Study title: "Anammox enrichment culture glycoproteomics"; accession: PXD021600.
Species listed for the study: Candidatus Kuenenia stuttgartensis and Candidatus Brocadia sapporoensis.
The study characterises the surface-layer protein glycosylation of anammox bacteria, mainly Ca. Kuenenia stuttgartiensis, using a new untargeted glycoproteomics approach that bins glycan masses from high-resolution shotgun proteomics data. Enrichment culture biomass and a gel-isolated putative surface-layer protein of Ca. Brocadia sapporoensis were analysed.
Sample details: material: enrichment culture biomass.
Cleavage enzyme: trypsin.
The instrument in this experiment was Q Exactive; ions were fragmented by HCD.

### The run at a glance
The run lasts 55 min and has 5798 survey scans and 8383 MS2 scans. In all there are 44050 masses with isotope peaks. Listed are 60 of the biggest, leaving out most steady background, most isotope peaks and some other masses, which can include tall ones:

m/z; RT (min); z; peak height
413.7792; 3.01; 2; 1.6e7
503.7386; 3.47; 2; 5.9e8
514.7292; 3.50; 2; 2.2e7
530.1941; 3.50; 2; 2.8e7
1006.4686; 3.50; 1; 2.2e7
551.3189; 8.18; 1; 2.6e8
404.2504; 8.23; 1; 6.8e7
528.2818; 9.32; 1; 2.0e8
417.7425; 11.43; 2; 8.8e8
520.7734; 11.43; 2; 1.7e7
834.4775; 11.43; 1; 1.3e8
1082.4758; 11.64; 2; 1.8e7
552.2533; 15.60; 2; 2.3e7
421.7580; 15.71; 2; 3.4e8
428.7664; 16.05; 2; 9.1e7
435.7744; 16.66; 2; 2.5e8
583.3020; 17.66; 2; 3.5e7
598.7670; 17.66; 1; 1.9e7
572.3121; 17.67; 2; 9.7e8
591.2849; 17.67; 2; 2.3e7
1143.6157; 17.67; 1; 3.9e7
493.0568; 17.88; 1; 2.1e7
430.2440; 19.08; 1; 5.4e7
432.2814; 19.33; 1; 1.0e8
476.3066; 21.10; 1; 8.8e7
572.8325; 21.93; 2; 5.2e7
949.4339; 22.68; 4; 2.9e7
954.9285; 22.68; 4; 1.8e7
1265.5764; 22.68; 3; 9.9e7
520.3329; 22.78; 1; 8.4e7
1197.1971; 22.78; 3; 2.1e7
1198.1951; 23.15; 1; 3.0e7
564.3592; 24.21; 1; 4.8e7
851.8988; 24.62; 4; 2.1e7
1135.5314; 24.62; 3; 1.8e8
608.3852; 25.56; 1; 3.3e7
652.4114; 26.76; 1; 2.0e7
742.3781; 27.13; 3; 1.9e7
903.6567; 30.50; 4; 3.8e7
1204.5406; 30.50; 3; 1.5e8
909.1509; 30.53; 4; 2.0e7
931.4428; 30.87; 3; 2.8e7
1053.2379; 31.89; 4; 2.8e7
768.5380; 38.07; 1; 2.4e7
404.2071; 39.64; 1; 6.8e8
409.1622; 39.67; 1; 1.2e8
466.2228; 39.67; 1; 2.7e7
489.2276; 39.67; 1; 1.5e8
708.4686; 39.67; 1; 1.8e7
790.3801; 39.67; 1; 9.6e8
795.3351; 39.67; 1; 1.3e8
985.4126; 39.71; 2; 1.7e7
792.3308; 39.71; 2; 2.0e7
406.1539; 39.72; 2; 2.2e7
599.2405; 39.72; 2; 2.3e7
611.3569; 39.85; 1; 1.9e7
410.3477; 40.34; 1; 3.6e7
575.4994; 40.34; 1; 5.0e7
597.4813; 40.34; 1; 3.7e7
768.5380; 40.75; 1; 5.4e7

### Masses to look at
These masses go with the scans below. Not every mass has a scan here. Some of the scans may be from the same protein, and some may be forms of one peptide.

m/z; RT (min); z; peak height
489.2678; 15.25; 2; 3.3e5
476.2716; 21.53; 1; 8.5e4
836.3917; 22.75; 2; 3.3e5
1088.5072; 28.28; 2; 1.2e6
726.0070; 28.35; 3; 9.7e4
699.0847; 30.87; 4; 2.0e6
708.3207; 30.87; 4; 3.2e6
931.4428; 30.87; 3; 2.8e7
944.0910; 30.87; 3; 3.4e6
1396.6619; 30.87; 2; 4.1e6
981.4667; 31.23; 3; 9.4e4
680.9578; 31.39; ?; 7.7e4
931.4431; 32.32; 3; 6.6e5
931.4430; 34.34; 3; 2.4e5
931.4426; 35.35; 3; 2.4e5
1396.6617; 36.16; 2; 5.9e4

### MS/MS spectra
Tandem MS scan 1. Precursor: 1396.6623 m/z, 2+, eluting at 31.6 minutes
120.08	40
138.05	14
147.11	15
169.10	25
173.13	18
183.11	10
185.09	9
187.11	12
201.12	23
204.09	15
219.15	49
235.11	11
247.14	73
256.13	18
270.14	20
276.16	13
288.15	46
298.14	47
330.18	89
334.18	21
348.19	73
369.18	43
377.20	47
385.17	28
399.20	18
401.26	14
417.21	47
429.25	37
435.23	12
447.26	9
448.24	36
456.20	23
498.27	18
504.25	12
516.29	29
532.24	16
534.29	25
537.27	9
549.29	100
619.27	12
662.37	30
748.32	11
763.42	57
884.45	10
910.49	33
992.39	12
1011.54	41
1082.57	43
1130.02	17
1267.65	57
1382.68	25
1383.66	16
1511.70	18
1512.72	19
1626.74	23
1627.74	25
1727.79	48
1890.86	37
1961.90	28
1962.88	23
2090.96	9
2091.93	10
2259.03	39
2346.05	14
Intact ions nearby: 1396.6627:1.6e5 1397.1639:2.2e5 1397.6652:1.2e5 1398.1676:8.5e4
Proposed peptide: FVTVSPAEAYTDEDGQATFTITATEK
Probability: 99%
Protein: Big-1 domain-containing protein (BIY37_01210, A0A1V6M312)
Assignments: 120.08 immonium F, 147.11 y1, 169.10 internal PA, 173.13 internal VT-28, 183.11 internal VT-18, 185.09 internal SP, 187.11 internal VS, 201.12 internal VT, 219.15 a2, 235.11 internal AY, 247.14 b2, 256.13 internal SPA, 270.14 internal TVS-18, 276.16 y2, 288.15 internal TVS, 298.14 internal PAE, 330.18 b3-18, 348.19 b3, 369.18 internal PAEA, 377.20 y3, 385.17 internal SPAE, 429.25 b4-18, 447.26 b4, 448.24 y4, 516.29 b5-18, 532.24 internal PAEAY, 534.29 b5, 549.29 y5, 662.37 y6, 763.42 y7, 884.45 b9-18, 910.49 y8, 1011.54 y9, 1082.57 y10, 1130.02 y21^2+, 1267.65 y12, 1382.68 y13, 1511.70 y14, 1626.74 y15, 1627.74 y15 iso1, 1727.79 y16, 1890.86 y17, 1961.90 y18, 2090.96 y19, 2259.03 y21, 2346.05 y22

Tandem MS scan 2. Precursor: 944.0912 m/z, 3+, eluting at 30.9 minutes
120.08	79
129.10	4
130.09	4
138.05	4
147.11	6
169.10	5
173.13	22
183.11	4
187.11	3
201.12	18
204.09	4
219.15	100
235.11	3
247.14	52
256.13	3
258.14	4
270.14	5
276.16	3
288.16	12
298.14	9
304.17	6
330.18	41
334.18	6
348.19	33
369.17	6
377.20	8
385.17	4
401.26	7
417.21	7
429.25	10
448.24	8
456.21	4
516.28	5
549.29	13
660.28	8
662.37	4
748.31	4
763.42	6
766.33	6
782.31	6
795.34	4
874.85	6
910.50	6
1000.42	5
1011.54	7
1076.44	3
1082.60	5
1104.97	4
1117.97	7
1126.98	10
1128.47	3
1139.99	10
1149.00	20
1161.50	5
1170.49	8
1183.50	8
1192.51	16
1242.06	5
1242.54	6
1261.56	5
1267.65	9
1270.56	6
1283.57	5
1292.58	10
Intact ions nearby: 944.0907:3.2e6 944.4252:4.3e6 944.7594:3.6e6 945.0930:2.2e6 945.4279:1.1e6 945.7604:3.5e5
Against scan 1, this peptide measures about 37.94 Da heavier. Recurring here: scan 1's y3, y4, y5, y6, y7, y8, y9 and y12. Shifted by that mass, divided by the ion's charge: that scan's y21^2+ to 1149.00.
Proposed peptide: FVTVSPAEAYTDEDGQATFTITATEK with a calcium ion in place of two protons (+37.947 Da) (unlocalised)
Probability: 90%
Protein: Big-1 domain-containing protein (BIY37_01210, A0A1V6M312)
Assignments: 120.08 immonium F, 129.10 y1-18, 130.09 y1-17, 147.11 y1, 169.10 internal PA, 173.13 internal VT-28, 183.11 internal VT-18, 187.11 internal VS, 201.12 internal VT, 219.15 a2, 235.11 internal AY, 247.14 b2, 256.13 internal SPA, 258.14 y2-18, 270.14 internal TVS-18, 276.16 y2, 288.16 internal TVS, 298.14 internal PAE, 330.18 b3-18, 348.19 b3, 369.17 internal PAEA, 377.20 y3, 385.17 internal SPAE, 429.25 b4-18, 448.24 y4, 516.28 b5-18, 549.29 y5, 662.37 y6, 763.42 y7, 766.33 y14-18^2+, 910.50 y8, 1000.42 y18^2+, 1011.54 y9, 1139.99 y21-18^2+, 1149.00 y21^2+, 1183.50 y22-18^2+, 1192.51 y22^2+, 1267.65 y12, 1283.57 y24-18^2+

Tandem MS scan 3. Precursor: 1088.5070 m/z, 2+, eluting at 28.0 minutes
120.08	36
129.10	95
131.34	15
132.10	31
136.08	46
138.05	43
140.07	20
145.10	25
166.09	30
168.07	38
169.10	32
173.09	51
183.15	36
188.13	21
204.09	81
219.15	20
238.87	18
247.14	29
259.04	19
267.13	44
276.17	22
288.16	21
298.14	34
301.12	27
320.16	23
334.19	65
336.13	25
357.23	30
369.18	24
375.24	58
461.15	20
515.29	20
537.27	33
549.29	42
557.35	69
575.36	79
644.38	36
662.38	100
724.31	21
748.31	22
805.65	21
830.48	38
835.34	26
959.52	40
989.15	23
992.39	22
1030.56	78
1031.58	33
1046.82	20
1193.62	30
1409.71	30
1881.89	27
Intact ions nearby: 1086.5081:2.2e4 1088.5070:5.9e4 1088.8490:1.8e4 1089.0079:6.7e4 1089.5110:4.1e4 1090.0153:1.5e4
Proposed peptide: KFVTVSPAEAYTDEDGQATF
Probability: 99%
Protein: Big-1 domain-containing protein (BIY37_01210, A0A1V6M312)
Assignments: 120.08 immonium F, 136.08 immonium Y, 145.10 internal AT-28, 166.09 y1, 169.10 internal PA, 173.09 internal AT, 267.13 y2, 276.17 b2, 288.16 internal TVS, 298.14 internal PAE, 301.12 internal DGQ, 320.16 y3-18, 357.23 b3-18, 369.18 internal PAEA, 375.24 b3, 461.15 internal TDED, 557.35 b5-18, 575.36 b5, 644.38 b6-18, 662.38 b6, 830.48 b8, 959.52 b9, 1030.56 b10, 1193.62 b11, 1409.71 b13

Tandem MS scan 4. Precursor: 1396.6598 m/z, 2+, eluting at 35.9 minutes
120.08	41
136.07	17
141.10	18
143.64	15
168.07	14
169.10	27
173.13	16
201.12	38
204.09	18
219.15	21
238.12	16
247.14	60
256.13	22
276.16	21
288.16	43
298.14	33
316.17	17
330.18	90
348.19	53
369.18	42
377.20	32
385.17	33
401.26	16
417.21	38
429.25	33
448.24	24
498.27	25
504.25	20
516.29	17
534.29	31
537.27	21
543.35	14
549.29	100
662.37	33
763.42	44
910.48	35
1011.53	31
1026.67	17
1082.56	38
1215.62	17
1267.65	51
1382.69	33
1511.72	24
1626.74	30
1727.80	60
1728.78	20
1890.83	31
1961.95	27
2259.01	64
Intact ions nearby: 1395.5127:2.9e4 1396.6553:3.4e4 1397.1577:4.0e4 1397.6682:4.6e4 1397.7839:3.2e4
Same precursor as scan 1, but 4 min later. Recurring here: that scan's y10, y12, y13, y14, y15, y16, y17 and y21.
Proposed peptide: FVTVSPAEAYTDEDGQATFTITATEK
Probability: 99%
Protein: Big-1 domain-containing protein (BIY37_01210, A0A1V6M312)
Assignments: 120.08 immonium F, 136.07 immonium Y, 141.10 internal PA-28, 169.10 internal PA, 173.13 internal VT-28, 201.12 internal VT, 219.15 a2, 238.12 internal SPA-18, 247.14 b2, 256.13 internal SPA, 276.16 y2, 288.16 internal TVS, 298.14 internal PAE, 330.18 b3-18, 348.19 b3, 369.18 internal PAEA, 377.20 y3, 385.17 internal SPAE, 429.25 b4-18, 448.24 y4, 516.29 b5-18, 534.29 b5, 549.29 y5, 662.37 y6, 763.42 y7, 910.48 y8, 1011.53 y9, 1082.56 y10, 1267.65 y12, 1382.69 y13, 1511.72 y14, 1626.74 y15, 1727.80 y16, 1890.83 y17, 2259.01 y21

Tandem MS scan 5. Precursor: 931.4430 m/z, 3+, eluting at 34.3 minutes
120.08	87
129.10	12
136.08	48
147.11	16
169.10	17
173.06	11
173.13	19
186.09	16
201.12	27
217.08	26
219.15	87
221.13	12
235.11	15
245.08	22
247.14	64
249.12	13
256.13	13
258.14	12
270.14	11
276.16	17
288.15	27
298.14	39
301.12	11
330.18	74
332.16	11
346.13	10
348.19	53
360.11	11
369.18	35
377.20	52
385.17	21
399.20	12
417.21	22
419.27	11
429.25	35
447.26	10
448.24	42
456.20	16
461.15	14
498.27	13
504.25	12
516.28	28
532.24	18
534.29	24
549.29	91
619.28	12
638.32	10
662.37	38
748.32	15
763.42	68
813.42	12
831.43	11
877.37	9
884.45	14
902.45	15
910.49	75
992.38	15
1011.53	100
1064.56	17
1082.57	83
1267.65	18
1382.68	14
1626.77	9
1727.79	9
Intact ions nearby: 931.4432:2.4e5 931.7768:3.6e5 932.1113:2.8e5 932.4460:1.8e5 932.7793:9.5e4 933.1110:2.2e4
Same neutral mass as scan 4, in a different charge state, but 2 min earlier. Recurring here: that scan's y6, y7, y8, y9, y10, y12, y13 and y16.
Proposed peptide: FVTVSPAEAYTDEDGQATFTITATEK
Probability: 99%
Protein: Big-1 domain-containing protein (BIY37_01210, A0A1V6M312)
Assignments: 120.08 immonium F, 129.10 y1-18, 136.08 immonium Y, 147.11 y1, 169.10 internal PA, 173.06 internal DG, 173.13 internal VT-28, 186.09 internal GQ, 201.12 internal VT, 217.08 internal TD, 219.15 a2, 221.13 internal TF-28, 235.11 internal AY, 245.08 internal DE, 247.14 b2, 249.12 internal TF, 256.13 internal SPA, 258.14 y2-18, 270.14 internal TVS-18, 276.16 y2, 288.15 internal TVS, 298.14 internal PAE, 301.12 internal DGQ, 330.18 b3-18, 348.19 b3, 360.11 internal DED, 369.18 internal PAEA, 377.20 y3, 385.17 internal SPAE, 419.27 a4, 429.25 b4-18, 447.26 b4, 448.24 y4, 461.15 internal TDED, 516.28 b5-18, 532.24 internal PAEAY, 534.29 b5, 549.29 y5, 662.37 y6, 763.42 y7, 813.42 b8-18, 831.43 b8, 884.45 b9-18, 902.45 b9, 910.49 y8, 1011.53 y9, 1064.56 y10-18, 1082.57 y10, 1267.65 y12, 1382.68 y13, 1727.79 y16

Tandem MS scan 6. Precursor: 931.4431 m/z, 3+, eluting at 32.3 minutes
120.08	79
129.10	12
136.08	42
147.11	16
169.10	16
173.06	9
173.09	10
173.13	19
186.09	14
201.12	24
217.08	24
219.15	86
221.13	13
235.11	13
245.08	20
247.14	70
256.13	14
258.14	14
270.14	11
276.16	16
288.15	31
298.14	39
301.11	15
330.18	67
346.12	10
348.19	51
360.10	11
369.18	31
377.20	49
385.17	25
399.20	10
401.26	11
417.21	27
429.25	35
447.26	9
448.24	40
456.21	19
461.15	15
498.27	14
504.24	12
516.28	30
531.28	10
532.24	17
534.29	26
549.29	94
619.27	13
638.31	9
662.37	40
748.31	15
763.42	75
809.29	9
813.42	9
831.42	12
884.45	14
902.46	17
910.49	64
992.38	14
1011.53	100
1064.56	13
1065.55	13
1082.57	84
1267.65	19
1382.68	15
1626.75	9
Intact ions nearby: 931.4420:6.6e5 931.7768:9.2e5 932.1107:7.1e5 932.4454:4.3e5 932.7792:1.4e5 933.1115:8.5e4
The same precursor as scan 5, but 2 min earlier. The peaks in common include scan 5's y5, y6, y7, y8, y9, y10, y12 and y13.
Proposed peptide: FVTVSPAEAYTDEDGQATFTITATEK
Probability: 99%
Protein: Big-1 domain-containing protein (BIY37_01210, A0A1V6M312)
Assignments: 120.08 immonium F, 129.10 y1-18, 136.08 immonium Y, 147.11 y1, 169.10 internal PA, 173.06 internal DG, 173.09 internal AT, 173.13 internal VT-28, 186.09 internal GQ, 201.12 internal VT, 217.08 internal TD, 219.15 a2, 235.11 internal AY, 245.08 internal DE, 247.14 b2, 256.13 internal SPA, 258.14 y2-18, 270.14 internal TVS-18, 276.16 y2, 288.15 internal TVS, 298.14 internal PAE, 301.11 internal DGQ, 330.18 b3-18, 346.12 internal TDE, 348.19 b3, 360.10 internal DED, 369.18 internal PAEA, 377.20 y3, 385.17 internal SPAE, 429.25 b4-18, 447.26 b4, 448.24 y4, 461.15 internal TDED, 516.28 b5-18, 531.28 y5-18, 532.24 internal PAEAY, 534.29 b5, 549.29 y5, 662.37 y6, 763.42 y7, 813.42 b8-18, 831.42 b8, 884.45 b9-18, 902.46 b9, 910.49 y8, 1011.53 y9, 1064.56 y10-18, 1065.55 y10-17, 1082.57 y10, 1267.65 y12, 1382.68 y13, 1626.75 y15

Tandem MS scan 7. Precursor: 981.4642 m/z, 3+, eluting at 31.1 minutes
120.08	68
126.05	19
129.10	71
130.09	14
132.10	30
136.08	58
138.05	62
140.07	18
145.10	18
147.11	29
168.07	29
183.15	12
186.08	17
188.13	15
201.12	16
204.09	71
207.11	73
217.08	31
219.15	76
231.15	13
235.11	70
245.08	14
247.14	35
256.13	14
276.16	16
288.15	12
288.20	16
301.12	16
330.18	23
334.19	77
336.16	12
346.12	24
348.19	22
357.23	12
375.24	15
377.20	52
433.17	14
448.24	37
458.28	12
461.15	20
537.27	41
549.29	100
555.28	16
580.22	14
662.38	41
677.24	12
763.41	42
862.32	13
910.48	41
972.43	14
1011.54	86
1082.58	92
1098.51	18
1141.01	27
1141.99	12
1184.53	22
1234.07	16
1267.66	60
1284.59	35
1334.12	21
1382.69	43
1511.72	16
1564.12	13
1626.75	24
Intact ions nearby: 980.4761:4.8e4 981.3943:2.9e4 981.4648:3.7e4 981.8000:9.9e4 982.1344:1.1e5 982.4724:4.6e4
Compared with scan 1, this peptide measures about 150.06 Da heavier. The peaks in common include that scan's y7, y8, y9, y10, y12, y13, y14 and y15.
Proposed peptide: KFVTVSPAEAYTDEDGQATFTITATEK, carrying a sodium ion in place of a proton (+21.982 Da) at an undetermined site
Probability: 90%
Protein: Big-1 domain-containing protein (BIY37_01210, A0A1V6M312)
Assignments: 120.08 immonium F, 129.10 y1-18, 130.09 y1-17, 136.08 immonium Y, 147.11 y1, 201.12 internal VT, 207.11 internal AY-28, 217.08 internal TD, 219.15 internal FV-28, 235.11 internal AY, 245.08 internal DE, 247.14 internal FV, 256.13 internal SPA, 276.16 y2, 288.15 internal TVS, 301.12 internal DGQ, 330.18 internal FVT-18, 336.16 internal AYT, 346.12 internal TDE, 348.19 internal FVT, 357.23 b3-18, 375.24 b3, 377.20 y3, 448.24 y4, 458.28 b4-18, 461.15 internal TDED, 549.29 y5, 662.38 b6, 763.41 y7, 910.48 y8, 972.43 y18-18^2+, 1011.54 y9, 1082.58 y10, 1141.01 b21^2+, 1184.53 y22^2+, 1234.07 y23^2+, 1267.66 y12, 1284.59 y24^2+, 1334.12 b25^2+, 1382.69 y13, 1511.72 y14, 1626.75 y15

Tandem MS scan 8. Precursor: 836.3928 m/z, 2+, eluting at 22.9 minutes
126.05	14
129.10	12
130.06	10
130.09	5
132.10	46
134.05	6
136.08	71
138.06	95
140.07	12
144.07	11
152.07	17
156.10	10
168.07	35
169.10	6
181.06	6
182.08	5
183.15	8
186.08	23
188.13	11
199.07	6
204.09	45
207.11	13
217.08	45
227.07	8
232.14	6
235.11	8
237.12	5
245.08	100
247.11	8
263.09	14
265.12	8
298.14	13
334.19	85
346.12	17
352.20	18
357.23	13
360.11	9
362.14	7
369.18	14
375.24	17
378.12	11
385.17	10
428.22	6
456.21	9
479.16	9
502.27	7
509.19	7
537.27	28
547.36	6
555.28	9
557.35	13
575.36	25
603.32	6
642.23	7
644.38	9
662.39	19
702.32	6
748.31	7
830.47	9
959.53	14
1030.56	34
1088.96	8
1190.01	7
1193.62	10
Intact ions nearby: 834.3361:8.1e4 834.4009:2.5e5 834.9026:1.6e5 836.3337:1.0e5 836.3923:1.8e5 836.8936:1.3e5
Compared with scan 3, the neutral mass is about 504.23 Da lighter. The peaks in common include that scan's b3, b5, b6, b8, b9, b10 and b11.
Proposed peptide: KFVTVSPAEAYTDED
Probability: 99%
Protein: Big-1 domain-containing protein (BIY37_01210, A0A1V6M312)
Assignments: 134.05 y1, 136.08 immonium Y, 245.08 y2-18, 263.09 y2, 298.14 internal PAE, 346.12 internal TDE, 357.23 b3-18, 360.11 y3-18, 369.18 internal PAEA, 375.24 b3, 378.12 y3, 385.17 internal SPAE, 479.16 y4, 509.19 internal YTDE, 547.36 a5, 557.35 b5-18, 575.36 b5, 642.23 y5, 644.38 b6-18, 662.39 b6, 830.47 b8, 959.53 b9, 1030.56 b10, 1193.62 b11

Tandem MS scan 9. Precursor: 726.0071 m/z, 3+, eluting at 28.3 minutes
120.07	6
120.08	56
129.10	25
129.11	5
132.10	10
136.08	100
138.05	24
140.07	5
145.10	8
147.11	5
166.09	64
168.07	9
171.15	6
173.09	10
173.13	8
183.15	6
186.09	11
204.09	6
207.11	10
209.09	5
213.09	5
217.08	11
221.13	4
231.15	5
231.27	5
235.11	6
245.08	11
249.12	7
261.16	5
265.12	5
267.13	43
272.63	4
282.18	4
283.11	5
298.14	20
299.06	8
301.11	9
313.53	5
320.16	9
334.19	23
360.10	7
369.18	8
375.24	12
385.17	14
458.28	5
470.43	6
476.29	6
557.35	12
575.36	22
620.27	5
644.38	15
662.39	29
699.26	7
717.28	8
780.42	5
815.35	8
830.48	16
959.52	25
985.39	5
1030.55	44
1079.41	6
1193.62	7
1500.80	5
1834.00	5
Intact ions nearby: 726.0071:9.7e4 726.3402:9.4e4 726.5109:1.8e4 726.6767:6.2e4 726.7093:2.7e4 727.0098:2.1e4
The same neutral mass as scan 3, in a different charge state and at about the same time. Recurring here: scan 3's b5, b6, b8, b9, b10, b11, y1 and y2.
Proposed peptide: KFVTVSPAEAYTDEDGQATF
Probability: 99%
Protein: Big-1 domain-containing protein (BIY37_01210, A0A1V6M312)
Assignments: 120.08 immonium F, 136.08 immonium Y, 145.10 internal AT-28, 166.09 y1, 173.09 internal AT, 186.09 internal GQ, 207.11 internal AY-28, 217.08 internal TD, 235.11 internal AY, 245.08 internal DE, 249.12 y2-18, 265.12 internal YT, 267.13 y2, 298.14 internal PAE, 301.11 internal DGQ, 320.16 y3-18, 360.10 internal DED, 369.18 internal PAEA, 375.24 b3, 385.17 internal SPAE, 458.28 b4-18, 476.29 b4, 557.35 b5-18, 575.36 b5, 620.27 y6-18, 644.38 b6-18, 662.39 b6, 830.48 b8, 959.52 b9, 1030.55 b10, 1193.62 b11

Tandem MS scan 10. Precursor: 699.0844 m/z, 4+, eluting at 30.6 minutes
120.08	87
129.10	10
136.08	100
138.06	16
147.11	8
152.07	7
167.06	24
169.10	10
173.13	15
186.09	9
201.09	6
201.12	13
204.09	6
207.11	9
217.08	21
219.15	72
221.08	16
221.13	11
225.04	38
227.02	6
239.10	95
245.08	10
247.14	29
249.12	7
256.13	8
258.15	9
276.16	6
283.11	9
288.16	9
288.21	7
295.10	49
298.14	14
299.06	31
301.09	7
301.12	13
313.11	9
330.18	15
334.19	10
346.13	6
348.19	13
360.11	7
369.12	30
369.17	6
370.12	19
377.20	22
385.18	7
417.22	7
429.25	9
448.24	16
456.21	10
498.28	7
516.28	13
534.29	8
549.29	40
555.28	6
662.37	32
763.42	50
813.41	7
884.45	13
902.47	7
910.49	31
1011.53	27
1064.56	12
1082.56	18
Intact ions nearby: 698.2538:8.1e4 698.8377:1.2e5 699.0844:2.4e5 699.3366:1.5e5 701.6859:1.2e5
Proposed peptide: FVTVSPAEAYTDEDGQATFTITATEK picked at isotope +1
Probability: 99%
Protein: Big-1 domain-containing protein (BIY37_01210, A0A1V6M312)
Assignments: 120.08 immonium F, 129.10 y1-18, 136.08 immonium Y, 147.11 y1, 169.10 internal PA, 173.13 internal VT-28, 186.09 internal GQ, 201.09 internal AE, 201.12 internal VT, 217.08 internal TD, 219.15 a2, 221.13 internal TF-28, 245.08 internal DE, 247.14 b2, 249.12 internal TF, 256.13 internal SPA, 258.15 y2-18, 276.16 y2, 288.16 internal TVS, 298.14 internal PAE, 301.12 internal DGQ, 330.18 b3-18, 346.13 internal TDE, 348.19 b3, 360.11 internal DED, 377.20 y3, 385.18 internal SPAE, 429.25 b4-18, 448.24 y4, 516.28 b5-18, 534.29 b5, 549.29 y5, 662.37 y6, 763.42 y7, 813.41 b8-18, 884.45 b9-18, 902.47 b9, 910.49 y8, 1011.53 y9, 1064.56 y10-18, 1082.56 y10

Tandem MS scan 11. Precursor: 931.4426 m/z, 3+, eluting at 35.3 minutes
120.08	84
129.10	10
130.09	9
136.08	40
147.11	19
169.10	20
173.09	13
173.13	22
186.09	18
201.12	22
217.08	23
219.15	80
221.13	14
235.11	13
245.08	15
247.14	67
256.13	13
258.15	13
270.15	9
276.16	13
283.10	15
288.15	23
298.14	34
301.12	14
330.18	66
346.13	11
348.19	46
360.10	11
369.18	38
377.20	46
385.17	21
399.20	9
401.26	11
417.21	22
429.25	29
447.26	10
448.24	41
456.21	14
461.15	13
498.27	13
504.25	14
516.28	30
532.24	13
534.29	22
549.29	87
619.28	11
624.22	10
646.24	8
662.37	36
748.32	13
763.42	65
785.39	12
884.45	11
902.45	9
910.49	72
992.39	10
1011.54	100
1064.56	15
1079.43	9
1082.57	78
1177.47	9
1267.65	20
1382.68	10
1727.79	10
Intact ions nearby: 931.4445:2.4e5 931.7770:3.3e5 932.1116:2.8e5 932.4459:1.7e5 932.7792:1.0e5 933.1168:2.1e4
The same neutral mass as scan 4, in a different charge state. Shared peaks include that scan's y6, y7, y8, y9, y10, y12, y13 and y16.
Proposed peptide: FVTVSPAEAYTDEDGQATFTITATEK
Probability: 99%
Protein: Big-1 domain-containing protein (BIY37_01210, A0A1V6M312)
Assignments: 120.08 immonium F, 129.10 y1-18, 130.09 y1-17, 136.08 immonium Y, 147.11 y1, 169.10 internal PA, 173.09 internal AT, 173.13 internal VT-28, 186.09 internal GQ, 201.12 internal VT, 217.08 internal TD, 219.15 a2, 235.11 internal AY, 245.08 internal DE, 247.14 b2, 256.13 internal SPA, 258.15 y2-18, 270.15 internal TVS-18, 276.16 y2, 288.15 internal TVS, 298.14 internal PAE, 301.12 internal DGQ, 330.18 b3-18, 346.13 internal TDE, 348.19 b3, 360.10 internal DED, 369.18 internal PAEA, 377.20 y3, 385.17 internal SPAE, 429.25 b4-18, 447.26 b4, 448.24 y4, 461.15 internal TDED, 516.28 b5-18, 532.24 internal PAEAY, 534.29 b5, 549.29 y5, 662.37 y6, 763.42 y7, 884.45 b9-18, 902.45 b9, 910.49 y8, 1011.54 y9, 1064.56 y10-18, 1082.57 y10, 1267.65 y12, 1382.68 y13, 1727.79 y16

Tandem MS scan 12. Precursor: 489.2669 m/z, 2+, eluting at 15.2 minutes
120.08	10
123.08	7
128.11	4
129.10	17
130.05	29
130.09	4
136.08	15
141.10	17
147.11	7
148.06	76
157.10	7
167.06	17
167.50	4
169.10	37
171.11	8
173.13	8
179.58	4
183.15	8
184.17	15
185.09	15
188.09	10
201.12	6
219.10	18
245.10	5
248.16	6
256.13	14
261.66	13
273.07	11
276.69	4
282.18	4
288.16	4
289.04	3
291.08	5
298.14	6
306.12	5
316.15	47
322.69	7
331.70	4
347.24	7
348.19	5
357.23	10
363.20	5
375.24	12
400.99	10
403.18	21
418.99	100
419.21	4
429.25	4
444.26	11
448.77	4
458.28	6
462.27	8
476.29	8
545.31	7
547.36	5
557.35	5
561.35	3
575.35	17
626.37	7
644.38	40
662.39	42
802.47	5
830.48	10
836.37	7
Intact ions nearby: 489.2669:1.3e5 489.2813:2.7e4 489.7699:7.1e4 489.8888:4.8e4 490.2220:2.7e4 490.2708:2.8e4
Compared with scan 8, this peptide measures about 694.25 Da lighter. Recurring here: that scan's b3, b5, b6 and b8.
Proposed peptide: KFVTVSPAE
Probability: 99%
Protein: Big-1 domain-containing protein (BIY37_01210, A0A1V6M312)
Assignments: 120.08 immonium F, 130.05 y1-18, 141.10 internal PA-28, 148.06 y1, 157.10 internal SP-28, 169.10 internal PA, 173.13 internal VT-28, 185.09 internal SP, 201.12 internal VT, 219.10 y2, 256.13 internal SPA, 288.16 internal TVS, 298.14 y3-18, 316.15 y3, 322.69 b6-18^2+, 331.70 b6^2+, 348.19 internal FVT, 357.23 b3-18, 375.24 b3, 403.18 y4, 458.28 b4-18, 476.29 b4, 547.36 a5, 575.35 b5, 644.38 b6-18, 662.39 b6, 830.48 b8

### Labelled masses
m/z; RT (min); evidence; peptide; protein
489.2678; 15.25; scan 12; KFVTVSPAE; Big-1 domain-containing protein (A0A1V6M312)
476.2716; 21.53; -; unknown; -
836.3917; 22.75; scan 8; KFVTVSPAEAYTDED; Big-1 domain-containing protein (A0A1V6M312)
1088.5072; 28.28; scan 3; KFVTVSPAEAYTDEDGQATF; Big-1 domain-containing protein (A0A1V6M312)
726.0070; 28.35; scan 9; KFVTVSPAEAYTDEDGQATF; Big-1 domain-containing protein (A0A1V6M312)
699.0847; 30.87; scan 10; FVTVSPAEAYTDEDGQATFTITATEK picked at isotope +1; Big-1 domain-containing protein (A0A1V6M312)
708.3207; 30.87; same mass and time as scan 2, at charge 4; FVTVSPAEAYTDEDGQATFTITATEK + a calcium ion in place of two protons (+37.947 Da) (site open); Big-1 domain-containing protein (A0A1V6M312)
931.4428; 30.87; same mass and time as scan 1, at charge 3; FVTVSPAEAYTDEDGQATFTITATEK; Big-1 domain-containing protein (A0A1V6M312)
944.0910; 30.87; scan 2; FVTVSPAEAYTDEDGQATFTITATEK, carrying a calcium ion in place of two protons (+37.947 Da) at an undetermined site; Big-1 domain-containing protein (A0A1V6M312)
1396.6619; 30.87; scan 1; FVTVSPAEAYTDEDGQATFTITATEK; Big-1 domain-containing protein (A0A1V6M312)
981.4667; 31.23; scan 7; KFVTVSPAEAYTDEDGQATFTITATEK with a sodium ion in place of a proton (+21.982 Da) (unlocalised); Big-1 domain-containing protein (A0A1V6M312)
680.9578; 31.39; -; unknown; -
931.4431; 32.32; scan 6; FVTVSPAEAYTDEDGQATFTITATEK; Big-1 domain-containing protein (A0A1V6M312)
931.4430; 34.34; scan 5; FVTVSPAEAYTDEDGQATFTITATEK; Big-1 domain-containing protein (A0A1V6M312)
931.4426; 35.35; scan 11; FVTVSPAEAYTDEDGQATFTITATEK; Big-1 domain-containing protein (A0A1V6M312)
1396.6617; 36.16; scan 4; FVTVSPAEAYTDEDGQATFTITATEK; Big-1 domain-containing protein (A0A1V6M312)

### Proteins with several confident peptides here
- Scans 1, 2, 3, 4, 5, 6, 7, 8, 9, 10, 11 and 12: 5 peptides of Big-1 domain-containing protein (BIY37_01210, A0A1V6M312). These scans cover residues 10-36 of its 62 residues.